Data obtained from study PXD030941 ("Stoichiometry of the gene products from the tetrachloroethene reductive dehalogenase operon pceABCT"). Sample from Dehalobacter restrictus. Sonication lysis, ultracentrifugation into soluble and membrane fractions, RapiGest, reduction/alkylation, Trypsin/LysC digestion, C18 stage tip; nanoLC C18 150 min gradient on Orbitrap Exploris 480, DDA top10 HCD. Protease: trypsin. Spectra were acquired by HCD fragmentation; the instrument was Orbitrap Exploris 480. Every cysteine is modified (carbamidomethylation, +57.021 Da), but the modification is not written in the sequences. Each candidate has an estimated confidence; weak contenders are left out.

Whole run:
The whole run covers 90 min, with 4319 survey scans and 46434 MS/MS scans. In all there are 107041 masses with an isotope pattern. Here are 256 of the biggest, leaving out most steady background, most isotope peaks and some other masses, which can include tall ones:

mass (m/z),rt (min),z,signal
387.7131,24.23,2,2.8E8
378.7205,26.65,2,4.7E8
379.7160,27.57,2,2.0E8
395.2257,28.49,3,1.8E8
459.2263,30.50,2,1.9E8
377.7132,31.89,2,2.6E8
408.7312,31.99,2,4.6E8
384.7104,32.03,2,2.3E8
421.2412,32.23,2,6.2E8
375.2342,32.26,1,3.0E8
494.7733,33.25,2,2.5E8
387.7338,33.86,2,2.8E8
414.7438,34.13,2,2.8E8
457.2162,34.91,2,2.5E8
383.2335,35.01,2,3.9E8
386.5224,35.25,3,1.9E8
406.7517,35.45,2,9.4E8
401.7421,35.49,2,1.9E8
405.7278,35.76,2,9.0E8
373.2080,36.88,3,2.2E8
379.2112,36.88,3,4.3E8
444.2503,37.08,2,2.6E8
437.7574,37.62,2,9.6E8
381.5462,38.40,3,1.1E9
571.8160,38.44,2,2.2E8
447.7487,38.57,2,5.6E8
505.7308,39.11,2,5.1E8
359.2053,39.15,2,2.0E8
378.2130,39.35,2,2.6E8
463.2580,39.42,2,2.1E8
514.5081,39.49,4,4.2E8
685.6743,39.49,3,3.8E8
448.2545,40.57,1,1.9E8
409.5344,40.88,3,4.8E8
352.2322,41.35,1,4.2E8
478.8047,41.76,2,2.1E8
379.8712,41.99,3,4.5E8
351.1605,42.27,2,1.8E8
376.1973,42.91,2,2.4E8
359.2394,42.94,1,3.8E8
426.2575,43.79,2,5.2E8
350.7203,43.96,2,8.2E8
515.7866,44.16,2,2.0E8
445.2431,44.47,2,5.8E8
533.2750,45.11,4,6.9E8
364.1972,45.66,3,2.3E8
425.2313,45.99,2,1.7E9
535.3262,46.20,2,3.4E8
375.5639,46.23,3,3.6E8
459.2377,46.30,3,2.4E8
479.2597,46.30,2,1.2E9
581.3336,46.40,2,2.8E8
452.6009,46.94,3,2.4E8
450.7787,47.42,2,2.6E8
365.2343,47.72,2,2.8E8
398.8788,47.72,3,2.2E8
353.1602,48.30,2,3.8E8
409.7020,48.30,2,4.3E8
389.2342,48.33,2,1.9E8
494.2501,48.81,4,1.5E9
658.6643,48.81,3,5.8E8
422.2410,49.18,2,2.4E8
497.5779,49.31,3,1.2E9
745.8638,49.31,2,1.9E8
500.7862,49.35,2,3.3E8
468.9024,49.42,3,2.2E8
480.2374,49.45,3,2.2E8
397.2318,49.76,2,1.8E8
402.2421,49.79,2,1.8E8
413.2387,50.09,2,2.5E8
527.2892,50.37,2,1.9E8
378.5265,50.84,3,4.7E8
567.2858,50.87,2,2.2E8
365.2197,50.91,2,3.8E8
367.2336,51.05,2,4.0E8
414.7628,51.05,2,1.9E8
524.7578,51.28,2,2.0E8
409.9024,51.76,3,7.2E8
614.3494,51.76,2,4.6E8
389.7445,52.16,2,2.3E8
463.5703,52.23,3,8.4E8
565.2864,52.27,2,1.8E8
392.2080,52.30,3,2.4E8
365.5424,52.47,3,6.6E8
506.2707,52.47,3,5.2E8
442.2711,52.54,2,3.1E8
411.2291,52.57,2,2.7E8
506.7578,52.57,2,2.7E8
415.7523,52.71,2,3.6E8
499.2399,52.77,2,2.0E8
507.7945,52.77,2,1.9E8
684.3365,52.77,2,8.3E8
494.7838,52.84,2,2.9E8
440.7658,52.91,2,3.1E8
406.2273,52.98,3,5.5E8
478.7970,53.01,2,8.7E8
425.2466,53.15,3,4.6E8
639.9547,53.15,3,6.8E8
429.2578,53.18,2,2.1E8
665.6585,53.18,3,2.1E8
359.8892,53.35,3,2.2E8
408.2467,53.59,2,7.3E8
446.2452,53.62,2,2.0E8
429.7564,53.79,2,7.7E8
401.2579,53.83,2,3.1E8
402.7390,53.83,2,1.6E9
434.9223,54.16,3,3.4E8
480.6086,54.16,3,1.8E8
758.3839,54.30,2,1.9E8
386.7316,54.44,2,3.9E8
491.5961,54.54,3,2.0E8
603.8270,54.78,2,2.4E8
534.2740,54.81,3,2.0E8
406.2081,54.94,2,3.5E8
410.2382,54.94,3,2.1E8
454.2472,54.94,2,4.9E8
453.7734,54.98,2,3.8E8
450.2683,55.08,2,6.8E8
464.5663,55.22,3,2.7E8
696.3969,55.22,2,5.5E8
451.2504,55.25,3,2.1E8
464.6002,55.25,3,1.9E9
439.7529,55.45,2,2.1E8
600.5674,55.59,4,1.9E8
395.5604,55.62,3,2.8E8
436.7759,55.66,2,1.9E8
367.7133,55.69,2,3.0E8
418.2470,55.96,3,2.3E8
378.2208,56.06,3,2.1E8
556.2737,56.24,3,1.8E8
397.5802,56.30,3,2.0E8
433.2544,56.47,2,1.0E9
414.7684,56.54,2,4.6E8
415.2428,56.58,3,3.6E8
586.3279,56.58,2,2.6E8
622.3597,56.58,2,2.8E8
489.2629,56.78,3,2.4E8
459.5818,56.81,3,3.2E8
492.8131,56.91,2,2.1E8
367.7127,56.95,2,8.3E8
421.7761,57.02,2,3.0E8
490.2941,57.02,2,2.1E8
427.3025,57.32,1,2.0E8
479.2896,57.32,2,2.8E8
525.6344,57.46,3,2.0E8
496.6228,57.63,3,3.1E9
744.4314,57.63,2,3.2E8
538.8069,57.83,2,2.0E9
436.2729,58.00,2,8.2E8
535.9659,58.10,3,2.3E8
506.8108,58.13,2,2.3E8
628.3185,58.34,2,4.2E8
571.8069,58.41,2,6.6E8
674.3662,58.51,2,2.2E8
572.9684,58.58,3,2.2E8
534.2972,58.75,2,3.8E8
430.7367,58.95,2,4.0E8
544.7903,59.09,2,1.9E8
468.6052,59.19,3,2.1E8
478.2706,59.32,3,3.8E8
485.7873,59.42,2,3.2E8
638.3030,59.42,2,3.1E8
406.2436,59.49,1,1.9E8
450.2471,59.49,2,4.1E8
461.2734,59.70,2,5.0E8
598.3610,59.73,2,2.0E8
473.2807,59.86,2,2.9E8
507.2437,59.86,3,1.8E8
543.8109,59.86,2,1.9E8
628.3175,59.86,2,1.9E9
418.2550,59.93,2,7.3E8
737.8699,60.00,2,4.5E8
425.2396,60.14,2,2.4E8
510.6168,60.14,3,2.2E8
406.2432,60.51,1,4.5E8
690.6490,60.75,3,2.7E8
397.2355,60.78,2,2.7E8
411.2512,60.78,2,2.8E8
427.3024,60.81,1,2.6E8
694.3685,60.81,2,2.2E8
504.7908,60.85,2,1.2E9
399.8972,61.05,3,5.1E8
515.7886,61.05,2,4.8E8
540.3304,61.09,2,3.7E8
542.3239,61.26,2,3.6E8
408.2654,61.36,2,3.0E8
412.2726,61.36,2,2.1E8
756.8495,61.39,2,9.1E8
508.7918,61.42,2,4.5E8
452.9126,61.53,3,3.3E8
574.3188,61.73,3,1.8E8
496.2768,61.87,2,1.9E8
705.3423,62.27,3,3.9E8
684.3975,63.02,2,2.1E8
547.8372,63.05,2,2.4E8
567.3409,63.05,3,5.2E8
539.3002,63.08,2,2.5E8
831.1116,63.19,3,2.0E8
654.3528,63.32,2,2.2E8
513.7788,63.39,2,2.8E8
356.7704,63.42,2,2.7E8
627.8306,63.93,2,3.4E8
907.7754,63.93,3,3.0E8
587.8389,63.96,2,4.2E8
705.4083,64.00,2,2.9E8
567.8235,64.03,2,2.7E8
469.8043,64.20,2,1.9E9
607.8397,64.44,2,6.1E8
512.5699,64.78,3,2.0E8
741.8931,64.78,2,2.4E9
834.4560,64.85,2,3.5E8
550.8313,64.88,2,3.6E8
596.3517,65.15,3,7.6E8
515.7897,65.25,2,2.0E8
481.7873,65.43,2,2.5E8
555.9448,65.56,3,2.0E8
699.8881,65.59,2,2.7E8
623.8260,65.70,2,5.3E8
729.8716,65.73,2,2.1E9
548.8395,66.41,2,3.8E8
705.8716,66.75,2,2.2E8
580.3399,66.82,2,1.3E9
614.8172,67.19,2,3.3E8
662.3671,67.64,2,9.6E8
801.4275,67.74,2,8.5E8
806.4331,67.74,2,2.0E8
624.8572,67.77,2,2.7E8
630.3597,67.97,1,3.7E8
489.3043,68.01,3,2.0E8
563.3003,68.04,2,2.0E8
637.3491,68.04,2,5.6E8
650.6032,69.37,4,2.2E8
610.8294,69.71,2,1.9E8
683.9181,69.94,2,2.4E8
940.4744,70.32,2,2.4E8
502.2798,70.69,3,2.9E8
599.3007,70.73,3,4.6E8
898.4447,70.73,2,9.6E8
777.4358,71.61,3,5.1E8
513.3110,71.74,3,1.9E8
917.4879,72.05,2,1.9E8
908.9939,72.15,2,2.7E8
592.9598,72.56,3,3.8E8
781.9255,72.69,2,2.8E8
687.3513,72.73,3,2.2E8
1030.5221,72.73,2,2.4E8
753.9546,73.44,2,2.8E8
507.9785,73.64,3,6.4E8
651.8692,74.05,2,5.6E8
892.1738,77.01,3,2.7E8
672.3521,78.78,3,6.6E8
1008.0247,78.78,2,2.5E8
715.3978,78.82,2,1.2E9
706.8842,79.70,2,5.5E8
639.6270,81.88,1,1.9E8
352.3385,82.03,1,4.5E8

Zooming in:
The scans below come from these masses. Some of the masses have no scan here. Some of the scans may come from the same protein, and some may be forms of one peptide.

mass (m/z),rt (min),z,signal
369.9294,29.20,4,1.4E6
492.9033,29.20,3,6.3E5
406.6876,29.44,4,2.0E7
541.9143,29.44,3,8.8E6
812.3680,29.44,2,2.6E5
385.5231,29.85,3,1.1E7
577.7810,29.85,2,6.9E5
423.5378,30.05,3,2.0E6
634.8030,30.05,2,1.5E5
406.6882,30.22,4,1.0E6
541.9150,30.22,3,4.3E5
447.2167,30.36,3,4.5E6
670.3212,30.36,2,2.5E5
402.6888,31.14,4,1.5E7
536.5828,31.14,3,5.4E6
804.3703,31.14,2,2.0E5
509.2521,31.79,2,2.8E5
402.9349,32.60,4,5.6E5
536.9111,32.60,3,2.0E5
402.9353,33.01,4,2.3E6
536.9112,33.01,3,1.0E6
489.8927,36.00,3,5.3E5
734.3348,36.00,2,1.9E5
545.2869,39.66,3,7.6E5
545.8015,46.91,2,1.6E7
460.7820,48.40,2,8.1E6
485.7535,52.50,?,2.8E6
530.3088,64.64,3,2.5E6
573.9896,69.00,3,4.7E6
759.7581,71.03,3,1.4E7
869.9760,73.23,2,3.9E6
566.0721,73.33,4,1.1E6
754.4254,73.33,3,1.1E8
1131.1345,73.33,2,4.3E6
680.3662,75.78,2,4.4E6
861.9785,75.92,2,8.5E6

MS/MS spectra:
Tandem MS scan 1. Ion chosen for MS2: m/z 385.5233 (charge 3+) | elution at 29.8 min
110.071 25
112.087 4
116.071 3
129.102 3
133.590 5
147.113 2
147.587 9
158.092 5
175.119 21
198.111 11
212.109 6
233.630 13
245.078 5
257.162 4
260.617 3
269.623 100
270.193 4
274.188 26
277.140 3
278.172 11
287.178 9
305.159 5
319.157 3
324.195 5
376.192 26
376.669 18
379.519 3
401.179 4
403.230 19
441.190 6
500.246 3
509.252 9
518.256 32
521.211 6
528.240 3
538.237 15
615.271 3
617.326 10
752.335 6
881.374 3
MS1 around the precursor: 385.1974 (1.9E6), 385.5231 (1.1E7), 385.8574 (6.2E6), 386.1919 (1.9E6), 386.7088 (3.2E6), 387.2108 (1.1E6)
Candidate: HREDVDEVR
Match confidence: 0.99
Protein: Elongation factor G (fusA, A0A857DG05)
Marked peaks: 110.071 is Imm-H, 112.087 is Imm-R-NH3, 147.587 is b2(2+), 158.092 is y1-NH3, 175.119 is y1, 212.109 is b3(2+), 245.078 is int ED, 257.162 is y2-NH3, 260.617 is b4-H2O(2+), 269.623 is b4(2+), 274.188 is y2, 277.140 is b2-NH3, 319.157 is b5(2+), 376.669 is b6(2+), 379.519 is p-H2O(3+), 401.179 is int RED, 403.230 is y3, 441.190 is b7(2+), 500.246 is y4-H2O, 509.252 is y8(2+), 518.256 is y4, 521.211 is b4-NH3, 538.237 is b4, 617.326 is y5, 752.335 is b6, 881.374 is b7

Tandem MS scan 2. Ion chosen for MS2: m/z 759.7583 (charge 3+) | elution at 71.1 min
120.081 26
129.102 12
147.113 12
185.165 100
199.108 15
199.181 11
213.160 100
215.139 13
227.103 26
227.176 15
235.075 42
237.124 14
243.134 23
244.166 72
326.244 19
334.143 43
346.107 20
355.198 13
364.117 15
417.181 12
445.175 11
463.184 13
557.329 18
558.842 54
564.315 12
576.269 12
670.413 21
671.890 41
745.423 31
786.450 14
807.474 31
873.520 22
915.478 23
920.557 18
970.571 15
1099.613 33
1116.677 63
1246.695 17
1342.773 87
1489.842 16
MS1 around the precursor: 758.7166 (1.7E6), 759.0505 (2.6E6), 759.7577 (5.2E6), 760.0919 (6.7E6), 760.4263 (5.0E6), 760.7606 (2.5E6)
Candidate: VILESM[Oxidation]VFPEPVIHIAIEPK
Match confidence: 0.99
Protein: Elongation factor G (fusA, A0A857DG05)
Marked peaks: 120.081 is Imm-F, 129.102 is y1-H2O, 147.113 is y1, 185.165 is a2, 199.108 is int PE-CO, 199.181 is int IL-CO, 213.160 is b2, 215.139 is int LE-CO, 227.103 is int PE, 227.176 is int IL, 235.075 is int SM[Oxidation], 243.134 is int LE, 244.166 is y2, 326.244 is b3, 334.143 is int SM[Oxidation]V, 346.107 is int ESM[Oxidation]-H2O, 355.198 is y3-H2O, 364.117 is int ESM[Oxidation], 463.184 is int ESM[Oxidation]V, 557.329 is y5, 558.842 is y10(2+), 670.413 is y6, 671.890 is y12(2+), 745.423 is y13(2+), 786.450 is y14-NH3(2+), 807.474 is y7, 920.557 is y8, 1116.677 is y10, 1342.773 is y12, 1489.842 is y13

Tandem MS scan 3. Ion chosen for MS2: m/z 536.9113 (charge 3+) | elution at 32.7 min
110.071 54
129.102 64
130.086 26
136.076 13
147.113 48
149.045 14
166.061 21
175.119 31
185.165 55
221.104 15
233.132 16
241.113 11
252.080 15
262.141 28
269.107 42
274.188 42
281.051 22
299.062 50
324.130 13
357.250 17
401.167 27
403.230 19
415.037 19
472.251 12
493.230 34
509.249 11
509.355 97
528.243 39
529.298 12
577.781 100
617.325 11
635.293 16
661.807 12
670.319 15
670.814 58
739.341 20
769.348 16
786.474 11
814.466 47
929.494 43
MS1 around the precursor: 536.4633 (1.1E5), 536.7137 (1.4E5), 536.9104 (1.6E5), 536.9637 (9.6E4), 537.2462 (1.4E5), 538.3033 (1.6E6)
Compared with scan 1, this peptide measures about 454.16 Da heavier. The peaks in common include that scan's y1, y2, y3, y5 and y8(2+).
Candidate: MHAN[Deamidated]HREDVDEVR
Match confidence: 0.99
Protein: Elongation factor G (fusA, A0A857DG05)
Marked peaks: 110.071 is Imm-H, 175.119 is y1, 241.113 is a2, 269.107 is b2, 274.188 is y2, 324.130 is int HAN[Deamidated], 403.230 is y3, 493.230 is y12(3+), 509.249 is y8(2+), 577.781 is y9(2+), 617.325 is y5, 635.293 is y10(2+), 661.807 is y11-H2O(2+), 670.814 is y11(2+), 739.341 is y12(2+)

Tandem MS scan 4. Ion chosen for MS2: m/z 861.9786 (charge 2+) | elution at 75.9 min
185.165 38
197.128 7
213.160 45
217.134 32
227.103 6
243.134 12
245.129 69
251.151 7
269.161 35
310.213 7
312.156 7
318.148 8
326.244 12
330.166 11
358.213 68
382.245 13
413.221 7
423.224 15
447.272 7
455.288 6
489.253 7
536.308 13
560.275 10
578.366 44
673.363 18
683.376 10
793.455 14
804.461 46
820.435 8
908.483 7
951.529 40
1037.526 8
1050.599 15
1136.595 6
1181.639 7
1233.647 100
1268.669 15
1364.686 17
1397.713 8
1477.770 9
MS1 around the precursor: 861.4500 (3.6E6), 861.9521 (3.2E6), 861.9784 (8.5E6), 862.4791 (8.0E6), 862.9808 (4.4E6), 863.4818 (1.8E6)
Candidate: VILESMVFPEPVIHI
Match confidence: 0.99
Protein: Elongation factor G (fusA, A0A857DG05)
Marked peaks: 185.165 is a2, 197.128 is int PV, 213.160 is b2, 217.134 is int FP-CO, 227.103 is int PE, 243.134 is int LE, 245.129 is int FP, 251.151 is y2-H2O, 269.161 is y2, 310.213 is int PVI, 312.156 is int LES-H2O, 318.148 is int SMV, 326.244 is b3, 330.166 is int LES, 382.245 is y3, 423.224 is int PEPV, 447.272 is int PVIH, 455.288 is b4, 536.308 is int PEPVI, 578.366 is y5, 673.363 is b6, 804.461 is y7, 951.529 is y8, 1050.599 is y9, 1181.639 is y10, 1268.669 is y11, 1397.713 is y12

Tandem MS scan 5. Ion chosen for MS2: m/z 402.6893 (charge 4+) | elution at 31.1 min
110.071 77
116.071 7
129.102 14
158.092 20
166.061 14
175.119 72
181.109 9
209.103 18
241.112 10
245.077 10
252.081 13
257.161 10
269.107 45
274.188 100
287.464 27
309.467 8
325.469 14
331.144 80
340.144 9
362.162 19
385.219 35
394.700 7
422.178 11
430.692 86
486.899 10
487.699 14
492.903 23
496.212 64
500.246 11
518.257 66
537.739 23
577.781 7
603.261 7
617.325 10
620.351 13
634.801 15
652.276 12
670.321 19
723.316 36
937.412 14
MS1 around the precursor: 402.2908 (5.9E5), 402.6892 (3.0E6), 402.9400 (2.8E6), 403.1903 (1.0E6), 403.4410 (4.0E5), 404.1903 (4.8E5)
Compared with scan 3, this peptide measures about 0.98 Da lighter. The peaks in common include that scan's b2, y1, y2, y5 and y9(2+). Shifted by that mass, divided by the ion's charge: that scan's y10(2+) to 634.801, y11(2+) to 670.321, y12(3+) to 492.903.
Candidate: MHANHREDVDEVR
Match confidence: 0.99
Protein: Elongation factor G (fusA, A0A857DG05)
Marked peaks: 110.071 is Imm-H, 158.092 is y1-NH3, 175.119 is y1, 181.109 is int HA-CO, 209.103 is int HA, 241.112 is a2, 245.077 is int ED, 257.161 is y2-NH3, 269.107 is b2, 274.188 is y2, 331.144 is b8(3+), 340.144 is b3, 385.219 is y3-H2O, 487.699 is b8-NH3(2+), 492.903 is y12(3+), 496.212 is b8(2+), 500.246 is y4-H2O, 518.257 is y4, 577.781 is y9(2+), 603.261 is b10(2+), 617.325 is y5, 634.801 is y10(2+), 670.321 is y11(2+)

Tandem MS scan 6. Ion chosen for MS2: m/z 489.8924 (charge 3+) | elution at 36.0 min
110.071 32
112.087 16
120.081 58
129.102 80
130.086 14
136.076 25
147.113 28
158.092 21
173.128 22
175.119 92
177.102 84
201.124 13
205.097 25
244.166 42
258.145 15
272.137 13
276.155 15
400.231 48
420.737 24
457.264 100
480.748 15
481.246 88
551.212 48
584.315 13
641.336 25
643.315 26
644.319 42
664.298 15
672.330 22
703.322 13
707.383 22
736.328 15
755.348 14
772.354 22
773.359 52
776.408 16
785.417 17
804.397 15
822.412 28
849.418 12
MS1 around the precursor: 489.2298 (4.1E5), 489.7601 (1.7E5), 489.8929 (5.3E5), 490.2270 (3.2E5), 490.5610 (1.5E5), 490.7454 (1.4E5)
Candidate: KDVSTGDTLCDEK
Match confidence: 0.90
Protein: Elongation factor G (fusA, A0A857DG05)
Marked peaks: 129.102 is y1-H2O, 130.086 is y1-NH3, 147.113 is y1, 258.145 is y2-H2O, 276.155 is y2, 551.212 is y4, 664.298 is y5, 703.322 is b7

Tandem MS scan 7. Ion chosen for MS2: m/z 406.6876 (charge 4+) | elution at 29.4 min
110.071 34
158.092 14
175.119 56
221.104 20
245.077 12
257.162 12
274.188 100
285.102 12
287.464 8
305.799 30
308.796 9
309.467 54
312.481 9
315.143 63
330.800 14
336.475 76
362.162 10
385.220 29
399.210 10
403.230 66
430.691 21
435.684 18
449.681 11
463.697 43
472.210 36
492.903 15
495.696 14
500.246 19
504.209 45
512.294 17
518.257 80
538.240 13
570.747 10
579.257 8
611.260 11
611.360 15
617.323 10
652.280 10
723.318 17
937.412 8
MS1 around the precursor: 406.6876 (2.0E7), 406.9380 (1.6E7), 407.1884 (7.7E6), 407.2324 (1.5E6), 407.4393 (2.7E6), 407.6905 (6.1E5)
Relative to scan 5, this peptide measures about 15.99 Da heavier. Shared peaks include that scan's y1, y2, y4, y5 and y12(3+). Shifted by that mass, divided by the ion's charge: scan 5's b2 to 285.102, b8(2+) to 504.209, b8(3+) to 336.475, b10(2+) to 611.260.
Candidate: M[Oxidation]HANHREDVDEVR
Match confidence: 0.99
Protein: Elongation factor G (fusA, A0A857DG05)
Marked peaks: 110.071 is Imm-H, 158.092 is y1-NH3, 175.119 is y1, 221.104 is b2-CH4SO, 245.077 is int ED, 257.162 is y2-NH3, 274.188 is y2, 285.102 is b2, 336.475 is b8(3+), 385.220 is y3-H2O, 403.230 is y3, 492.903 is y12(3+), 495.696 is b8-NH3(2+), 500.246 is y4-H2O, 504.209 is b8(2+), 518.257 is y4, 538.240 is int HRED, 611.260 is b10(2+), 617.323 is y5

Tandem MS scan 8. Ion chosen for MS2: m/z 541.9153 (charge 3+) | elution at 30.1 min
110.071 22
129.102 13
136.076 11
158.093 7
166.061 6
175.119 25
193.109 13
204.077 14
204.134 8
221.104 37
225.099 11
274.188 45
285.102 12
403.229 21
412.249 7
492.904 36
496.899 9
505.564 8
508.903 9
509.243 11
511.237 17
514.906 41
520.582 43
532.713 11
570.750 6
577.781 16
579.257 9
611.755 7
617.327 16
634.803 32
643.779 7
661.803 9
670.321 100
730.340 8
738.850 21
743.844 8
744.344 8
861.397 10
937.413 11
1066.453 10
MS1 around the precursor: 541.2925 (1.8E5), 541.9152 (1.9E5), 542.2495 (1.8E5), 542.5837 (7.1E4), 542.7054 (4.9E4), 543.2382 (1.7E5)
The same neutral mass as scan 7, in a different charge state. The peaks in common include scan 7's b2, y1, y2, y3, y5 and y12(3+).
Candidate: M[Oxidation]HANHREDVDEVR
Match confidence: 0.99
Protein: Elongation factor G (fusA, A0A857DG05)
Marked peaks: 110.071 is Imm-H, 158.093 is y1-NH3, 175.119 is y1, 221.104 is b2-CH4SO, 274.188 is y2, 285.102 is b2, 403.229 is y3, 492.904 is y12(3+), 520.582 is p-CH4SO(3+), 577.781 is y9(2+), 617.327 is y5, 634.803 is y10(2+), 661.803 is y11-NH3(2+), 670.321 is y11(2+), 730.340 is y12-NH3(2+), 738.850 is y12(2+), 861.397 is y7

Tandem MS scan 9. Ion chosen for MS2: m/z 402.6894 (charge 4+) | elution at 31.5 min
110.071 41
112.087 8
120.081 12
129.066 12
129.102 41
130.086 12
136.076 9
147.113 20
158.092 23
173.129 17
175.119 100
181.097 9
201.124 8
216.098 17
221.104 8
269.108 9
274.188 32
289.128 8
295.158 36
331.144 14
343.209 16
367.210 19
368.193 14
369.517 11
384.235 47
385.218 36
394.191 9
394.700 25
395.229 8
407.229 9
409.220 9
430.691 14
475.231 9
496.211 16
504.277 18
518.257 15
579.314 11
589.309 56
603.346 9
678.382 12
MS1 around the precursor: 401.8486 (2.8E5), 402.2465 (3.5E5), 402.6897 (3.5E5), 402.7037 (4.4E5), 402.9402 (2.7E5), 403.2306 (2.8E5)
The same precursor as scan 5 and at about the same time. The peaks in common include that scan's b2, b8(2+), b8(3+), y1, y2 and y4.
Candidate: MHANHREDVDEVR
Match confidence: 0.90
Protein: Elongation factor G (fusA, A0A857DG05)
Marked peaks: 110.071 is Imm-H, 112.087 is Imm-R-NH3, 158.092 is y1-NH3, 175.119 is y1, 269.108 is b2, 274.188 is y2, 331.144 is b8(3+), 385.218 is y3-H2O, 496.211 is b8(2+), 518.257 is y4

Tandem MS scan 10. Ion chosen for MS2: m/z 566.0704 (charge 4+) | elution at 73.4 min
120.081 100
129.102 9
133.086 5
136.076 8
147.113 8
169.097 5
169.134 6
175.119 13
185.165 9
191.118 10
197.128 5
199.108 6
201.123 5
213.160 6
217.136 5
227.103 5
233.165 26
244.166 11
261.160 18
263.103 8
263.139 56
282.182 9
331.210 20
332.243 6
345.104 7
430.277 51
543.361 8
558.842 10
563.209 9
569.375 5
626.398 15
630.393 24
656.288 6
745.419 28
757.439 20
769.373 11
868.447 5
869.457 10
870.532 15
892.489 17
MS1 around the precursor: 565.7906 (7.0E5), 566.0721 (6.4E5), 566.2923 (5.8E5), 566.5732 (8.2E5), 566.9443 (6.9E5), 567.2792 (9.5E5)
Relative to scan 2, this peptide measures about 16.00 Da lighter. Shared peaks include scan 2's b2, y1, y2, y10(2+) and y13(2+).
Candidate: VILESMVFPEPVIHIAIEPK
Match confidence: 0.90
Protein: Elongation factor G (fusA, A0A857DG05)
Marked peaks: 120.081 is Imm-F, 129.102 is y1-H2O, 147.113 is y1, 185.165 is a2, 213.160 is b2, 244.166 is y2, 558.842 is y10(2+), 745.419 is y13(2+)

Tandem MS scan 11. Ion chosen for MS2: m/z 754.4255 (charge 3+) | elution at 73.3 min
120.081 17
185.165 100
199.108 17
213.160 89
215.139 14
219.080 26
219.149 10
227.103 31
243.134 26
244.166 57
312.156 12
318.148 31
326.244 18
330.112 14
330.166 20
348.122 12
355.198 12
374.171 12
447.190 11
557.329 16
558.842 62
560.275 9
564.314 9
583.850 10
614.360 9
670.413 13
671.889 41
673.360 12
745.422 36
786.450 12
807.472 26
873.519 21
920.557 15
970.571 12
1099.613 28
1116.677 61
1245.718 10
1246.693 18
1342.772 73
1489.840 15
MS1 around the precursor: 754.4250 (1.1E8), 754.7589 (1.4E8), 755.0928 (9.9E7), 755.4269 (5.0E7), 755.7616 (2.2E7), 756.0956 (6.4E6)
The same neutral mass as scan 10, in a different charge state and at about the same time. The peaks in common include that scan's b2, y2, y10(2+) and y13(2+).
Candidate: VILESMVFPEPVIHIAIEPK
Match confidence: 0.99
Protein: Elongation factor G (fusA, A0A857DG05)
Marked peaks: 120.081 is Imm-F, 185.165 is a2, 199.108 is int PE-CO, 213.160 is b2, 215.139 is int LE-CO, 219.080 is int SM, 227.103 is int PE, 243.134 is int LE, 244.166 is y2, 312.156 is int LES-H2O, 318.148 is int SMV, 326.244 is b3, 330.112 is int ESM-H2O, 330.166 is int LES, 348.122 is int ESM, 355.198 is y3-H2O, 374.171 is int FPE, 447.190 is int ESMV, 557.329 is y5, 558.842 is y10(2+), 614.360 is y11-H2O(2+), 670.413 is y6, 671.889 is y12(2+), 673.360 is b6, 745.422 is y13(2+), 786.450 is y14-NH3(2+), 807.472 is y7, 920.557 is y8, 1116.677 is y10, 1245.718 is y11, 1342.772 is y12, 1489.840 is y13

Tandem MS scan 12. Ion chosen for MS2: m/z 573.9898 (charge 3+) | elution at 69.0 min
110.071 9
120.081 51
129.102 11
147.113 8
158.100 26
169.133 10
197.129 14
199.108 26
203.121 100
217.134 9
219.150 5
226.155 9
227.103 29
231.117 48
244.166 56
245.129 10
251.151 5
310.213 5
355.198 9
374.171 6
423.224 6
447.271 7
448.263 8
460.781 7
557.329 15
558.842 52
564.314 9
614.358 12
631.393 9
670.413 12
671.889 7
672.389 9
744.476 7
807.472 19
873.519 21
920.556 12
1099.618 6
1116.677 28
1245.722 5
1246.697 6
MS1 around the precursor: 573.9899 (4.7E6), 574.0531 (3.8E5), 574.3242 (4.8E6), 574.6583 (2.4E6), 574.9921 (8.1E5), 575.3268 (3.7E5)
Relative to scan 10, the neutral mass is about 541.30 Da lighter. The peaks in common include scan 10's y1, y2 and y10(2+).
Candidate: MVFPEPVIHIAIEPK
Match confidence: 0.99
Protein: Elongation factor G (fusA, A0A857DG05)
Marked peaks: 110.071 is Imm-H, 120.081 is Imm-F, 129.102 is y1-H2O, 147.113 is y1, 169.133 is int PV-CO, 197.129 is int PV, 199.108 is int PE-CO, 203.121 is a2, 217.134 is int FP-CO, 226.155 is y2-H2O, 227.103 is int PE, 231.117 is b2, 244.166 is y2, 245.129 is int FP, 251.151 is int IH, 310.213 is int PVI, 355.198 is y3-H2O, 374.171 is int FPE, 423.224 is int PEPV, 447.271 is int PVIH, 448.263 is y12(3+), 460.781 is y8(2+), 557.329 is y5, 558.842 is y10(2+), 614.358 is y11-H2O(2+), 631.393 is int PVIHIA, 670.413 is y6, 671.889 is y12(2+), 672.389 is y12(2+) M+1, 807.472 is y7, 920.556 is y8, 1116.677 is y10, 1245.722 is y11

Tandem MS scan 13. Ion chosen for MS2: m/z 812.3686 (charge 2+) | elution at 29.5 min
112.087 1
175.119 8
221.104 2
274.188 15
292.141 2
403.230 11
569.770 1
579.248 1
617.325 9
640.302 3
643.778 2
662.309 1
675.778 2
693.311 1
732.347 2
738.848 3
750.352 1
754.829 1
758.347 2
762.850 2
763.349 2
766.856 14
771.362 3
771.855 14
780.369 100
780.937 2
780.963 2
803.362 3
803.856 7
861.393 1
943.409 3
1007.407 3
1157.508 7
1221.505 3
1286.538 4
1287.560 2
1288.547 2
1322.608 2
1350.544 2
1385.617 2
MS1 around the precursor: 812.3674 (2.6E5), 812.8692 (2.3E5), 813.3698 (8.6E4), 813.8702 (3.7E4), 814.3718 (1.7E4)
The same neutral mass as scan 7, in a different charge state and at about the same time. Recurring here: scan 7's y1, y2, y3 and y5.
Candidate: M[Oxidation]HANHREDVDEVR
Match confidence: 0.99
Protein: Elongation factor G (fusA, A0A857DG05)
Marked peaks: 112.087 is Imm-R-NH3, 175.119 is y1, 221.104 is b2-CH4SO, 274.188 is y2, 292.141 is b3-CH4SO, 403.230 is y3, 617.325 is y5, 675.778 is b11(2+), 732.347 is y6, 738.848 is y12(2+), 763.349 is b6, 780.369 is p-CH4SO(2+), 803.362 is p-H2O(2+), 803.856 is p-NH3(2+), 861.393 is y7, 943.409 is b8-CH4SO, 1007.407 is b8, 1157.508 is b10-CH4SO, 1221.505 is b10, 1322.608 is y11-NH3, 1350.544 is b11, 1385.617 is b12-CH4SO

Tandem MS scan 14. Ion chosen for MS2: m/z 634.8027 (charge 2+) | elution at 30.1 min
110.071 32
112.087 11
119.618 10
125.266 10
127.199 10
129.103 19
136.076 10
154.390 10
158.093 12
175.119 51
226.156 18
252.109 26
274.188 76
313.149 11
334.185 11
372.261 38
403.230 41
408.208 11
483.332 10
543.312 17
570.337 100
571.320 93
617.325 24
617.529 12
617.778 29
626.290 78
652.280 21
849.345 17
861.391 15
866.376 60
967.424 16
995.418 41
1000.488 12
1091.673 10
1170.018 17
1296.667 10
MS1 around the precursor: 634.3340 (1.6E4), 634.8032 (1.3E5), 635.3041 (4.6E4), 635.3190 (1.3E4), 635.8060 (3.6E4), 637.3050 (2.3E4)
Compared with scan 1, the neutral mass is about 114.04 Da heavier. Shared peaks include that scan's y1, y2, y3 and y5. Moved by the same mass: scan 1's b4 to 652.280 (b5 here), b6 to 866.376 (b7 here), b7 to 995.418 (b8 here).
Candidate: NHREDVDEVR
Match confidence: 0.99
Protein: Elongation factor G (fusA, A0A857DG05)
Marked peaks: 110.071 is Imm-H, 112.087 is Imm-R-NH3, 158.093 is y1-NH3, 175.119 is y1, 252.109 is b2, 274.188 is y2, 403.230 is y3, 408.208 is b3, 617.325 is y5, 626.290 is p-NH3(2+), 652.280 is b5, 849.345 is b7-NH3, 861.391 is y7, 866.376 is b7, 967.424 is a8, 995.418 is b8

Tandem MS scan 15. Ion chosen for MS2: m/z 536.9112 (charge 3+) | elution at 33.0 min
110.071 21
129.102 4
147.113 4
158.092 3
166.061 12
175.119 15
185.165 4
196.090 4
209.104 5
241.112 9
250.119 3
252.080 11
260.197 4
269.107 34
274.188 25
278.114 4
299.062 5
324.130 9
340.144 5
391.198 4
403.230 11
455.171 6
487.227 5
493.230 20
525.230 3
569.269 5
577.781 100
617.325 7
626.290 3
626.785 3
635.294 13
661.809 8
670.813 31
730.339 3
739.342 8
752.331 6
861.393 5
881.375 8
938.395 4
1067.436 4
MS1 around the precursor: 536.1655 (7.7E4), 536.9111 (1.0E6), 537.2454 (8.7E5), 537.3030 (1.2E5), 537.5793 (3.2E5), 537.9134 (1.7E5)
Same precursor as scan 3 and at about the same time. Shared peaks include that scan's y2, y3, y5, y9(2+), y10(2+), y11(2+), y12(2+) and y12(3+).
Candidate: MHAN[Deamidated]HREDVDEVR
Match confidence: 0.99
Protein: Elongation factor G (fusA, A0A857DG05)
Marked peaks: 110.071 is Imm-H, 158.092 is y1-NH3, 175.119 is y1, 209.104 is int HA, 241.112 is a2, 269.107 is b2, 274.188 is y2, 324.130 is int HAN[Deamidated], 340.144 is b3, 403.230 is y3, 455.171 is b4, 493.230 is y12(3+), 569.269 is y9-NH3(2+), 577.781 is y9(2+), 617.325 is y5, 626.290 is y10-H2O(2+), 626.785 is y10-NH3(2+), 635.294 is y10(2+), 661.809 is y11-H2O(2+), 670.813 is y11(2+), 730.339 is y12-H2O(2+), 739.342 is y12(2+), 861.393 is y7

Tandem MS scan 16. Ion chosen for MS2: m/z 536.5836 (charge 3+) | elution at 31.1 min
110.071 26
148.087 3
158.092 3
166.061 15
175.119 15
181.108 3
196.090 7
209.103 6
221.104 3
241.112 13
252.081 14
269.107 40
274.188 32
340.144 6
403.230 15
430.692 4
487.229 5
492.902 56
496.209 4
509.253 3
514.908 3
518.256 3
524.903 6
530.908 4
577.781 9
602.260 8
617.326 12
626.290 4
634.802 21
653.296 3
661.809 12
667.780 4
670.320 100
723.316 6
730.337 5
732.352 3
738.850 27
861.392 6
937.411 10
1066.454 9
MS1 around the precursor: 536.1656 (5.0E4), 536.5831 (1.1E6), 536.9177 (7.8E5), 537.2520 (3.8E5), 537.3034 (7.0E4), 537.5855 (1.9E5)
Same neutral mass as scan 9, at another charge and at about the same time. The peaks in common include that scan's b2, b8(2+), y1, y2 and y4.
Candidate: MHANHREDVDEVR
Match confidence: 0.99
Protein: Elongation factor G (fusA, A0A857DG05)
Marked peaks: 110.071 is Imm-H, 158.092 is y1-NH3, 175.119 is y1, 181.108 is int HA-CO, 209.103 is int HA, 241.112 is a2, 269.107 is b2, 274.188 is y2, 340.144 is b3, 403.230 is y3, 492.902 is y12(3+), 496.209 is b8(2+), 509.253 is y8(2+), 518.256 is y4, 530.908 is p-NH3(3+), 577.781 is y9(2+), 617.326 is y5, 626.290 is y10-NH3(2+), 634.802 is y10(2+), 661.809 is y11-NH3(2+), 667.780 is b11(2+), 670.320 is y11(2+), 730.337 is y12-NH3(2+), 732.352 is y6, 738.850 is y12(2+), 861.392 is y7

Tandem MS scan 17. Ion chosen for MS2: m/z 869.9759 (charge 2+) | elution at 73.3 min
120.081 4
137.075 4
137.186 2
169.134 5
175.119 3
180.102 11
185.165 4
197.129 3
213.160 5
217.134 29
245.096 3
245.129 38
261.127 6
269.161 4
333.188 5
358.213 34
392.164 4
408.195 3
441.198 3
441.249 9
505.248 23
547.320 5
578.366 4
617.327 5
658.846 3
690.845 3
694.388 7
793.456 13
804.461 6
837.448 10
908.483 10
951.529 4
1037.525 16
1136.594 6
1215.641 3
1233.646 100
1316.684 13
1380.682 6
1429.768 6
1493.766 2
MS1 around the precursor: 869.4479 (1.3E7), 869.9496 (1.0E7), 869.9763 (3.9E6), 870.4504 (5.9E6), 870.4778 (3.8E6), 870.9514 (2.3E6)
Compared with scan 4, this peptide measures about 15.99 Da heavier. Recurring here: scan 4's b2, y2, y5, y7 and y8.
Candidate: VILESM[Oxidation]VFPEPVIHI
Match confidence: 0.80
Lower-ranked matches: something else (prob. 0.20)
Protein: Elongation factor G (fusA, A0A857DG05), if the peptide is right
Marked peaks: 120.081 is Imm-F, 185.165 is a2, 213.160 is b2, 269.161 is y2, 578.366 is y5, 804.461 is y7, 951.529 is y8

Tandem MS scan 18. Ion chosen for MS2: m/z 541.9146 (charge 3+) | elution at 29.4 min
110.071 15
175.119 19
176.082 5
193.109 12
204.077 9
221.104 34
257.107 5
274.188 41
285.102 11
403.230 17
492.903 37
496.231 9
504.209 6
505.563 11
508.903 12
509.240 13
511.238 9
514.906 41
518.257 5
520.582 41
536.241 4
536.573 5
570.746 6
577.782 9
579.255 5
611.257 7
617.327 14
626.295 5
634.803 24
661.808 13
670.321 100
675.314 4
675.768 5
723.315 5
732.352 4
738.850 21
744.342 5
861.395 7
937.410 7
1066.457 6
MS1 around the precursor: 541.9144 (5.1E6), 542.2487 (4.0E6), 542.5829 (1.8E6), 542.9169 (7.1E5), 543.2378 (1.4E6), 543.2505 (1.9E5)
The same neutral mass as scan 7, at another charge and at about the same time. Recurring here: scan 7's b8(2+), b10(2+), y1, y2, y3, y4, y5 and y12(3+).
Candidate: M[Oxidation]HANHREDVDEVR
Match confidence: 0.99
Protein: Elongation factor G (fusA, A0A857DG05)
Marked peaks: 110.071 is Imm-H, 175.119 is y1, 221.104 is b2-CH4SO, 257.107 is a2, 274.188 is y2, 285.102 is b2, 403.230 is y3, 492.903 is y12(3+), 504.209 is b8(2+), 518.257 is y4, 520.582 is p-CH4SO(3+), 536.241 is p-NH3(3+), 536.573 is p-NH3(3+) M+1, 577.782 is y9(2+), 611.257 is b10(2+), 617.327 is y5, 626.295 is y10-NH3(2+), 634.803 is y10(2+), 661.808 is y11-NH3(2+), 670.321 is y11(2+), 732.352 is y6, 738.850 is y12(2+), 861.395 is y7

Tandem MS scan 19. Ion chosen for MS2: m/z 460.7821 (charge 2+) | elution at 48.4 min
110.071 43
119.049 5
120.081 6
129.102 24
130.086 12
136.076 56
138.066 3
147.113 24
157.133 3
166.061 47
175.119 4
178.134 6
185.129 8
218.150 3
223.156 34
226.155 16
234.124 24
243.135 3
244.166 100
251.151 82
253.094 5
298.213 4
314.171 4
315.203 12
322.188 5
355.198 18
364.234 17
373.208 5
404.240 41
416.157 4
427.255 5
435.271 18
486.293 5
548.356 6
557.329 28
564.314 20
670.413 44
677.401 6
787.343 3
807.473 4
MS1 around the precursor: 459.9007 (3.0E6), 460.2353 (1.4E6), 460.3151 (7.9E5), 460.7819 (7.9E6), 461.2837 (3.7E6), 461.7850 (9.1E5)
Against scan 12, this peptide measures about 799.40 Da lighter. Shared peaks include scan 12's y1, y2, y5, y6 and y7.
Candidate: IHIAIEPK
Match confidence: 0.99
Protein: Elongation factor G (fusA, A0A857DG05)
Marked peaks: 110.071 is Imm-H, 129.102 is y1-H2O, 130.086 is y1-NH3, 147.113 is y1, 157.133 is int IA-CO, 185.129 is int IA, 223.156 is a2, 226.155 is y2-H2O, 243.135 is int IE, 244.166 is y2, 251.151 is b2, 298.213 is int IAI, 314.171 is int AIE, 322.188 is int HIA, 355.198 is y3-H2O, 364.234 is b3, 373.208 is y3, 404.240 is y7(2+), 427.255 is int IAIE, 435.271 is b4, 486.293 is y4, 548.356 is b5, 557.329 is y5, 670.413 is y6, 677.401 is b6, 807.473 is y7

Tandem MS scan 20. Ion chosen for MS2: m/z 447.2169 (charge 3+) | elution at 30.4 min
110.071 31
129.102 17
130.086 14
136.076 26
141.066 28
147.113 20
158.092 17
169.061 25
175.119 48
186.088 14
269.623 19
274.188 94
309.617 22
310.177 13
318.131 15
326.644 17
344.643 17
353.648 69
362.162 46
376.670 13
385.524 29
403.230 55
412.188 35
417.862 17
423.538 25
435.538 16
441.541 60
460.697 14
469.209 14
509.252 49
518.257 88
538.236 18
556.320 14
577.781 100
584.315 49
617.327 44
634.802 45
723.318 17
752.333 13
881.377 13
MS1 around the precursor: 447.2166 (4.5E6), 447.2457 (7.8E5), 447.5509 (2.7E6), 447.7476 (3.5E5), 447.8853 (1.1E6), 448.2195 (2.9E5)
Relative to scan 14, this peptide measures about 71.04 Da heavier. Shared peaks include scan 14's y1, y2, y3 and y5. Shifted by that mass: that scan's b5 to 723.318 (b6 here).
Candidate: ANHREDVDEVR
Match confidence: 0.99
Protein: Elongation factor G (fusA, A0A857DG05)
Marked peaks: 110.071 is Imm-H, 158.092 is a2, 169.061 is b2-NH3, 175.119 is y1, 186.088 is b2, 274.188 is y2, 353.648 is b6-NH3(2+), 362.162 is b6(2+), 385.524 is y9(3+), 403.230 is y3, 423.538 is y10(3+), 441.541 is p-NH3(3+), 460.697 is b8-NH3(2+), 469.209 is b8(2+), 509.252 is y8(2+), 518.257 is y4, 538.236 is int HRED, 577.781 is y9(2+), 617.327 is y5, 634.802 is y10(2+), 723.318 is b6

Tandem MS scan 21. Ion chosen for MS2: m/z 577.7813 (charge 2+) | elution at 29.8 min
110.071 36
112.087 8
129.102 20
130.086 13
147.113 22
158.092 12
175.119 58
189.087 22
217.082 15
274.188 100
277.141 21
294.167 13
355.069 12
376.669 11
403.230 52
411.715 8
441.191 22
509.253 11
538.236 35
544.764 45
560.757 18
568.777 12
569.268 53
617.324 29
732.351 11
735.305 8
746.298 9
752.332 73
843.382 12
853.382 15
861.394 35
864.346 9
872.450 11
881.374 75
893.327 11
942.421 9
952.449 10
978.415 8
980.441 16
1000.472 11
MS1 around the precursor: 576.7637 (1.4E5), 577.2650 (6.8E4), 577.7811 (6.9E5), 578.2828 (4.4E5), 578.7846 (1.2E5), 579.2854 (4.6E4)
The same neutral mass as scan 1, in a different charge state and at about the same time. Recurring here: scan 1's b6(2+), b7, b7(2+), y1, y2, y3, y5 and y8(2+).
Candidate: HREDVDEVR
Match confidence: 0.99
Protein: Elongation factor G (fusA, A0A857DG05)
Marked peaks: 110.071 is Imm-H, 112.087 is Imm-R-NH3, 158.092 is y1-NH3, 175.119 is y1, 274.188 is y2, 277.141 is b2-NH3, 294.167 is b2, 376.669 is b6(2+), 403.230 is y3, 441.191 is b7(2+), 509.253 is y8(2+), 538.236 is b4, 568.777 is p-H2O(2+), 569.268 is p-NH3(2+), 617.324 is y5, 732.351 is y6, 735.305 is b6-NH3, 752.332 is b6, 843.382 is y7-H2O, 853.382 is a7, 861.394 is y7, 864.346 is b7-NH3, 881.374 is b7, 952.449 is a8, 980.441 is b8, 1000.472 is y8-NH3

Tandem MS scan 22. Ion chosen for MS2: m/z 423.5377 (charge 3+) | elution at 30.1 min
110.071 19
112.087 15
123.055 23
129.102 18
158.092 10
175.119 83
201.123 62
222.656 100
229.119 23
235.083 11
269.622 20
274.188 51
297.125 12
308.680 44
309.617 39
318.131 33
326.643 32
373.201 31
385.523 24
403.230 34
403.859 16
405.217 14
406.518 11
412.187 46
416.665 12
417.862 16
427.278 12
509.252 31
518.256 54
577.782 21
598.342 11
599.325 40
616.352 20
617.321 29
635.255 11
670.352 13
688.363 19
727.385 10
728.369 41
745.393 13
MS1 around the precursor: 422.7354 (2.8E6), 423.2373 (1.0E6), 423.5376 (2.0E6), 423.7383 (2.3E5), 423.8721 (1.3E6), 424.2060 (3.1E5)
The same neutral mass as scan 14, at another charge and at about the same time. Shared peaks include that scan's y1, y2, y3 and y5.
Candidate: NHREDVDEVR
Match confidence: 0.99
Protein: Elongation factor G (fusA, A0A857DG05)
Marked peaks: 110.071 is Imm-H, 112.087 is Imm-R-NH3, 158.092 is y1-NH3, 175.119 is y1, 201.123 is int EV-CO, 229.119 is int EV, 235.083 is b2-NH3, 274.188 is y2, 318.131 is b5-NH3(2+), 326.643 is b5(2+), 385.523 is y9(3+), 403.230 is y3, 417.862 is p-NH3(3+), 509.252 is y8(2+), 518.256 is y4, 577.782 is y9(2+), 617.321 is y5, 635.255 is b5-NH3

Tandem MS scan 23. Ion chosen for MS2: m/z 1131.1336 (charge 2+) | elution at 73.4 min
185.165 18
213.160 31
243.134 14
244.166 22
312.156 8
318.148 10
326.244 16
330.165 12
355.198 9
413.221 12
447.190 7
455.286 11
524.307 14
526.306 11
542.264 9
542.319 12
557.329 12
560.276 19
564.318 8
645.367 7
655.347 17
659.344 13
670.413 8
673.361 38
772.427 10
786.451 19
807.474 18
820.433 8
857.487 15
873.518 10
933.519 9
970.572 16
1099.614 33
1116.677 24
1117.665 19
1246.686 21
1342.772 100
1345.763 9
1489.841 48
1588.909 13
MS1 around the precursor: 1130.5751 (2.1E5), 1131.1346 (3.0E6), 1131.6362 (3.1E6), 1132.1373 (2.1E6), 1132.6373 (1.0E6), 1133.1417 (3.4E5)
Same neutral mass as scan 11, in a different charge state and at about the same time. The peaks in common include that scan's b6, y2, y5, y6, y7, y10, y12 and y13.
Candidate: VILESMVFPEPVIHIAIEPK
Match confidence: 0.99
Protein: Elongation factor G (fusA, A0A857DG05)
Marked peaks: 185.165 is a2, 213.160 is b2, 243.134 is int LE, 244.166 is y2, 312.156 is int LES-H2O, 318.148 is int SMV, 326.244 is b3, 330.165 is int LES, 355.198 is y3-H2O, 447.190 is int ESMV, 455.286 is b4, 524.307 is b5-H2O, 542.319 is b5, 557.329 is y5, 645.367 is a6, 655.347 is b6-H2O, 670.413 is y6, 673.361 is b6, 772.427 is b7, 786.451 is y14-NH3(2+), 807.474 is y7, 1116.677 is y10, 1342.772 is y12, 1489.841 is y13, 1588.909 is y14

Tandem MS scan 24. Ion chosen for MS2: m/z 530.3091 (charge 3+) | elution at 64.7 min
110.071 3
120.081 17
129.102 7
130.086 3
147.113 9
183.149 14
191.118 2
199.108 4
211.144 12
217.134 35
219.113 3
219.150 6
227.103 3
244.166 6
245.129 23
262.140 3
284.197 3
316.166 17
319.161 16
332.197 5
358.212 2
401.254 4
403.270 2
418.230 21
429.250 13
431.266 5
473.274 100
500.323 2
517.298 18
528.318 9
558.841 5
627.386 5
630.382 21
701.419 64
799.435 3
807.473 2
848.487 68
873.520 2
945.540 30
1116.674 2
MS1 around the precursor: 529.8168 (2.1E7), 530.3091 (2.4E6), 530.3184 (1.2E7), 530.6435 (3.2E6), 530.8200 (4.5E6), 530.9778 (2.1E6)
Relative to scan 12, the neutral mass is about 131.04 Da lighter. Shared peaks include scan 12's y1, y2, y7, y10 and y10(2+).
Candidate: VFPEPVIHIAIEPK
Match confidence: 0.70
Lower-ranked matches: something else (prob. 0.30)
Protein: Elongation factor G (fusA, A0A857DG05), if the peptide is right
Marked peaks: 110.071 is Imm-H, 120.081 is Imm-F, 129.102 is y1-H2O, 130.086 is y1-NH3, 147.113 is y1, 219.150 is a2, 244.166 is y2, 558.841 is y10(2+), 807.473 is y7, 1116.674 is y10

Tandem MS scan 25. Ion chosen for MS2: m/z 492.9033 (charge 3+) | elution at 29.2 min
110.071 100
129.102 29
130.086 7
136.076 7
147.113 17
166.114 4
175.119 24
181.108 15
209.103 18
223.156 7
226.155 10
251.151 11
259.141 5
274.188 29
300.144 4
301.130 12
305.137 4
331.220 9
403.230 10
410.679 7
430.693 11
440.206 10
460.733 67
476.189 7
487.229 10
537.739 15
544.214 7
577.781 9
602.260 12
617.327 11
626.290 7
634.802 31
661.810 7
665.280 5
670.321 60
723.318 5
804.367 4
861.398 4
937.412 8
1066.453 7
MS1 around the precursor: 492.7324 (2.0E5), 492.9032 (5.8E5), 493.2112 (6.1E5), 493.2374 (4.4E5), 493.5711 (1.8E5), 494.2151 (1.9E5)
Relative to scan 5, this peptide measures about 131.04 Da lighter. The peaks in common include scan 5's y1, y2, y5, y9(2+), y10(2+) and y11(2+). Shifted by that mass, divided by the ion's charge: scan 5's b3 to 209.103 (b2 here), b8(2+) to 430.693 (b7(2+) here), b10(2+) to 537.739 (b9(2+) here).
Candidate: HANHREDVDEVR
Match confidence: 0.99
Protein: Elongation factor G (fusA, A0A857DG05)
Marked peaks: 110.071 is Imm-H, 175.119 is y1, 181.108 is a2, 209.103 is b2, 274.188 is y2, 300.144 is b5-NH3(2+), 305.137 is b3-H2O, 403.230 is y3, 430.693 is b7(2+), 487.229 is p-NH3(3+), 537.739 is b9(2+), 577.781 is y9(2+), 602.260 is b10(2+), 617.327 is y5, 626.290 is y10-NH3(2+), 634.802 is y10(2+), 661.810 is y11-NH3(2+), 670.321 is y11(2+), 861.398 is y7

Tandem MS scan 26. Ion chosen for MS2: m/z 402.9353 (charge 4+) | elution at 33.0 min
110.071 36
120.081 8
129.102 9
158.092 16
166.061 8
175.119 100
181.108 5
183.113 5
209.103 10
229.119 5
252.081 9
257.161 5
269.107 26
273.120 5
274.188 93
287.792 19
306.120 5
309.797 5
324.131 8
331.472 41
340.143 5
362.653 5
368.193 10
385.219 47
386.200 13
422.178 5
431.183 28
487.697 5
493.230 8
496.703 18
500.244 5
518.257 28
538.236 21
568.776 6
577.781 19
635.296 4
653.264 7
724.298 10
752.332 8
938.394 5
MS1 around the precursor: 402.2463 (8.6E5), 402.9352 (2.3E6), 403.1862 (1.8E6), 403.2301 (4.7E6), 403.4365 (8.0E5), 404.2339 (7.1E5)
The same neutral mass as scan 3, in a different charge state and at about the same time. The peaks in common include scan 3's b2, y1, y2, y9(2+), y10(2+) and y12(3+).
Candidate: MHAN[Deamidated]HREDVDEVR
Match confidence: 0.98
Protein: Elongation factor G (fusA, A0A857DG05)
Marked peaks: 110.071 is Imm-H, 158.092 is y1-NH3, 175.119 is y1, 181.108 is int HA-CO, 209.103 is int HA, 229.119 is int EV, 257.161 is y2-NH3, 269.107 is b2, 274.188 is y2, 324.131 is int HAN[Deamidated], 331.472 is b8(3+), 340.143 is b3, 385.219 is y3-H2O, 386.200 is y3-NH3, 487.697 is b8-H2O(2+), 493.230 is y12(3+), 496.703 is b8(2+), 500.244 is y4-H2O, 518.257 is y4, 538.236 is int N[Deamidated]HRE, 568.776 is y9-H2O(2+), 577.781 is y9(2+), 635.296 is y10(2+)

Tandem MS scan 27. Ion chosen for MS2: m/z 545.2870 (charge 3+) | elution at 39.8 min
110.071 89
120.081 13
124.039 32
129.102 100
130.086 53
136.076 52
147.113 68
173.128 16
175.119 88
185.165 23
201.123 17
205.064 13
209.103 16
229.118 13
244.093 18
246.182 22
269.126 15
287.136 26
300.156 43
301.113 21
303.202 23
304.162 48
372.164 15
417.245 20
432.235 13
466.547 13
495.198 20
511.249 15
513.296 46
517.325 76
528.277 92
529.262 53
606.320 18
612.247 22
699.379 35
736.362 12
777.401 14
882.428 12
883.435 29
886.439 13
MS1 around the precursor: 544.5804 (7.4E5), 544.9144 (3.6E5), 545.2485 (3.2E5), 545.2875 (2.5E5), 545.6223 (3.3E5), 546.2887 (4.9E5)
Candidate: no confident match

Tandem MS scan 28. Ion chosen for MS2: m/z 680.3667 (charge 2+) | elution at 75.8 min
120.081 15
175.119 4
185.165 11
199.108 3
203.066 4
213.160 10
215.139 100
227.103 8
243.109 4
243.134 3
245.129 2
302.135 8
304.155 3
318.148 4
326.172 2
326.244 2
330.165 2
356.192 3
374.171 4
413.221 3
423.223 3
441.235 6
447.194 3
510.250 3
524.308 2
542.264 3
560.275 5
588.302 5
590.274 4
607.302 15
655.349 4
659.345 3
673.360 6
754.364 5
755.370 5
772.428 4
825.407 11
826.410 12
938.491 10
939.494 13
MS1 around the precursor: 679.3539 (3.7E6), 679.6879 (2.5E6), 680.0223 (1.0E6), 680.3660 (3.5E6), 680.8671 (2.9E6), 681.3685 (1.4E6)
Compared with scan 4, this peptide measures about 363.22 Da lighter. The peaks in common include that scan's b2, b3 and b6. Moved by the same mass: that scan's y5 to 215.139 (y2 here), y7 to 441.235 (y4 here), y8 to 588.302 (y5 here).
Candidate: VILESMVFPEPV
Match confidence: 0.99
Protein: Elongation factor G (fusA, A0A857DG05)
Marked peaks: 120.081 is Imm-F, 185.165 is a2, 199.108 is int PE-CO, 213.160 is b2, 215.139 is y2, 227.103 is int PE, 243.134 is int LE, 245.129 is int FP, 318.148 is int SMV, 326.172 is y3-H2O, 326.244 is b3, 330.165 is int LES, 374.171 is int FPE, 423.223 is y4-H2O, 441.235 is y4, 447.194 is int ESMV, 524.308 is b5-H2O, 588.302 is y5, 655.349 is b6-H2O, 673.360 is b6, 772.428 is b7

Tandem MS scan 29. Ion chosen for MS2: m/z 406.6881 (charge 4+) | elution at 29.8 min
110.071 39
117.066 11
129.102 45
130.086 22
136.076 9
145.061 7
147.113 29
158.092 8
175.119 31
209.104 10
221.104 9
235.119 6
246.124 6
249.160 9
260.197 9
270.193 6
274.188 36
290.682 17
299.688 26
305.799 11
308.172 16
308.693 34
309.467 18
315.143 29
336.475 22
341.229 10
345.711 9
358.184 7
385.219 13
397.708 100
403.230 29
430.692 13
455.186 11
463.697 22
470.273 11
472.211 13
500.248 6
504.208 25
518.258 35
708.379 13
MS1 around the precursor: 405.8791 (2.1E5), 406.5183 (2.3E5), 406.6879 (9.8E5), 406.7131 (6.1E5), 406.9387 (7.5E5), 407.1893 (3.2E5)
The same neutral mass as scan 13, at another charge and at about the same time. The peaks in common include scan 13's y1, y2 and y3.
Candidate: M[Oxidation]HANHREDVDEVR
Match confidence: 0.90
Protein: Elongation factor G (fusA, A0A857DG05)
Marked peaks: 110.071 is Imm-H, 158.092 is y1-NH3, 175.119 is y1, 221.104 is b2-CH4SO, 274.188 is y2, 336.475 is b8(3+), 385.219 is y3-H2O, 403.230 is y3, 500.248 is y4-H2O, 504.208 is b8(2+), 518.258 is y4

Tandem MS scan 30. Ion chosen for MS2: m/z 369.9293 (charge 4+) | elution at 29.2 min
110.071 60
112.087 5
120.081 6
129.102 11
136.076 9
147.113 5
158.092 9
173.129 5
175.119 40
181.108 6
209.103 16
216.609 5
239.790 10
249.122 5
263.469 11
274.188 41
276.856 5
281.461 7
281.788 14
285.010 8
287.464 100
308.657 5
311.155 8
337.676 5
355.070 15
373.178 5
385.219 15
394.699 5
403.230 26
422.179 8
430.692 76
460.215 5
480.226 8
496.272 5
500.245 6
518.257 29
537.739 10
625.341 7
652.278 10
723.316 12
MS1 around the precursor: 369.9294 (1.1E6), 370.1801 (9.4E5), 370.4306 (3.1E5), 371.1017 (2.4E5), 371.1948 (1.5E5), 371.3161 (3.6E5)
Same neutral mass as scan 25, in a different charge state and at about the same time. The peaks in common include scan 25's b2, b7(2+), b9(2+), y1, y2 and y3.
Candidate: HANHREDVDEVR
Match confidence: 0.99
Protein: Elongation factor G (fusA, A0A857DG05)
Marked peaks: 110.071 is Imm-H, 112.087 is Imm-R-NH3, 158.092 is y1-NH3, 175.119 is y1, 181.108 is a2, 209.103 is b2, 249.122 is b6(3+), 274.188 is y2, 287.464 is b7(3+), 308.657 is b5(2+), 373.178 is b6(2+), 385.219 is y3-H2O, 403.230 is y3, 422.179 is b7-NH3(2+), 430.692 is b7(2+), 480.226 is b8(2+), 500.245 is y4-H2O, 518.257 is y4, 537.739 is b9(2+)

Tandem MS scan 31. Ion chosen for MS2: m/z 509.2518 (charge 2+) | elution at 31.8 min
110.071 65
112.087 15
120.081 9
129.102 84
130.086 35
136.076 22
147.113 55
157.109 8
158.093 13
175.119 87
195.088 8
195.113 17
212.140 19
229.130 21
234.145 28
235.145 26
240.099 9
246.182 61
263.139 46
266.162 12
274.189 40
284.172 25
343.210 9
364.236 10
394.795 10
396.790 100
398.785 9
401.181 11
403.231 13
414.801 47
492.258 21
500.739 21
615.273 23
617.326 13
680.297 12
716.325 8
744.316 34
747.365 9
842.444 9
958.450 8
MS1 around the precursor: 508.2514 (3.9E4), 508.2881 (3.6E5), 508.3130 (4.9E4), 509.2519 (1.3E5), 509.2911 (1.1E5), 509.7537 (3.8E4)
Against scan 21, this peptide measures about 137.06 Da lighter. Shared peaks include scan 21's y1, y2, y3 and y5. Moved by the same mass: that scan's b4 to 401.181 (b3 here), b6 to 615.273 (b5 here), b7 to 744.316 (b6 here).
Candidate: REDVDEVR
Match confidence: 0.95
Protein: Elongation factor G (fusA, A0A857DG05)
Marked peaks: 112.087 is Imm-R-NH3, 157.109 is y1-H2O, 158.093 is y1-NH3, 175.119 is y1, 274.189 is y2, 401.181 is b3, 403.231 is y3, 500.739 is p-NH3(2+), 615.273 is b5, 617.326 is y5, 716.325 is a6, 744.316 is b6

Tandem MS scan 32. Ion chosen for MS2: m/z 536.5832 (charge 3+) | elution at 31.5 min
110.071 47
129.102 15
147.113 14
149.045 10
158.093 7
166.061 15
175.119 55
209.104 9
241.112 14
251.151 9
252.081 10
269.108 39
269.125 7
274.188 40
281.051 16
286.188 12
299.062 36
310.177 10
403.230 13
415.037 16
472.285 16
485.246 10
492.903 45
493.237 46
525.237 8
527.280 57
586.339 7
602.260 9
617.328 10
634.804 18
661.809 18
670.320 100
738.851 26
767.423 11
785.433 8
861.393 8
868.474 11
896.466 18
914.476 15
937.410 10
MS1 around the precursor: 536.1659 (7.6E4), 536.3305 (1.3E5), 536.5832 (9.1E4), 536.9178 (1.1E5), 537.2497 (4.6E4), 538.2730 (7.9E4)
Same neutral mass as scan 5, in a different charge state and at about the same time. Shared peaks include that scan's b2, y1, y2, y5, y10(2+), y11(2+) and y12(3+).
Candidate: MHANHREDVDEVR
Match confidence: 0.99
Protein: Elongation factor G (fusA, A0A857DG05)
Marked peaks: 110.071 is Imm-H, 158.093 is y1-NH3, 175.119 is y1, 209.104 is int HA, 241.112 is a2, 269.108 is b2, 274.188 is y2, 403.230 is y3, 492.903 is y12(3+), 493.237 is y12(3+) M+1, 617.328 is y5, 634.804 is y10(2+), 661.809 is y11-NH3(2+), 670.320 is y11(2+), 738.851 is y12(2+), 861.393 is y7

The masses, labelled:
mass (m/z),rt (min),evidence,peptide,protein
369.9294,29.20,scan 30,HANHREDVDEVR,fusA
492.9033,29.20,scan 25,HANHREDVDEVR,fusA
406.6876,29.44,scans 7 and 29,M[Oxidation]HANHREDVDEVR,fusA
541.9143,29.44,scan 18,M[Oxidation]HANHREDVDEVR,fusA
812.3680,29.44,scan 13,M[Oxidation]HANHREDVDEVR,fusA
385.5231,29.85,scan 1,HREDVDEVR,fusA
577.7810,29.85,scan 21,HREDVDEVR,fusA
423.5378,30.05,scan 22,NHREDVDEVR,fusA
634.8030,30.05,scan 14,NHREDVDEVR,fusA
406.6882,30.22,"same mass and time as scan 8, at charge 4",M[Oxidation]HANHREDVDEVR,fusA
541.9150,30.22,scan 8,M[Oxidation]HANHREDVDEVR,fusA
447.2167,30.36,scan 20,ANHREDVDEVR,fusA
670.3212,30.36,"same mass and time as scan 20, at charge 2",ANHREDVDEVR,fusA
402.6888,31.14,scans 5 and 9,MHANHREDVDEVR,fusA
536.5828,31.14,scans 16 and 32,MHANHREDVDEVR,fusA
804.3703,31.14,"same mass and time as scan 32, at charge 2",MHANHREDVDEVR,fusA
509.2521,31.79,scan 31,REDVDEVR,fusA
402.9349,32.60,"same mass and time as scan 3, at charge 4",MHAN[Deamidated]HREDVDEVR,fusA
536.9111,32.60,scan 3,MHAN[Deamidated]HREDVDEVR,fusA
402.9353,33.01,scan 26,MHAN[Deamidated]HREDVDEVR,fusA
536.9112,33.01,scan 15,MHAN[Deamidated]HREDVDEVR,fusA
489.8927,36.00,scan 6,KDVSTGDTLCDEK,fusA
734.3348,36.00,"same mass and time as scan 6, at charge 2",KDVSTGDTLCDEK,fusA
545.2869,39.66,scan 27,unknown,-
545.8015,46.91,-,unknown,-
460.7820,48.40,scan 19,IHIAIEPK,fusA
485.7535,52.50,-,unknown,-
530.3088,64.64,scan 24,VFPEPVIHIAIEPK (uncertain),"fusA, if the peptide is right"
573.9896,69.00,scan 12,MVFPEPVIHIAIEPK,fusA
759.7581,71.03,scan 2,VILESM[Oxidation]VFPEPVIHIAIEPK,fusA
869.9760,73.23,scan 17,VILESM[Oxidation]VFPEPVIHI (uncertain),"fusA, if the peptide is right"
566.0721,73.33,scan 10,VILESMVFPEPVIHIAIEPK,fusA
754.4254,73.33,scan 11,VILESMVFPEPVIHIAIEPK,fusA
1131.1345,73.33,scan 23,VILESMVFPEPVIHIAIEPK,fusA
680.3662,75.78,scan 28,VILESMVFPEPV,fusA
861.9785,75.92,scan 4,VILESMVFPEPVIHI,fusA

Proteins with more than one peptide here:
- Scans 1, 2, 3, 4, 5, 6, 7, 8, 9, 10, 11, 12, 13, 14, 15, 16, 18, 19, 20, 21, 22, 23, 25, 26, 28, 29, 30, 31 and 32: 12 peptides of Elongation factor G (fusA, A0A857DG05). These scans cover residues 357-369, 380-392 and 395-414 of its 692 residues. Scans 17 and 24 may belong here too.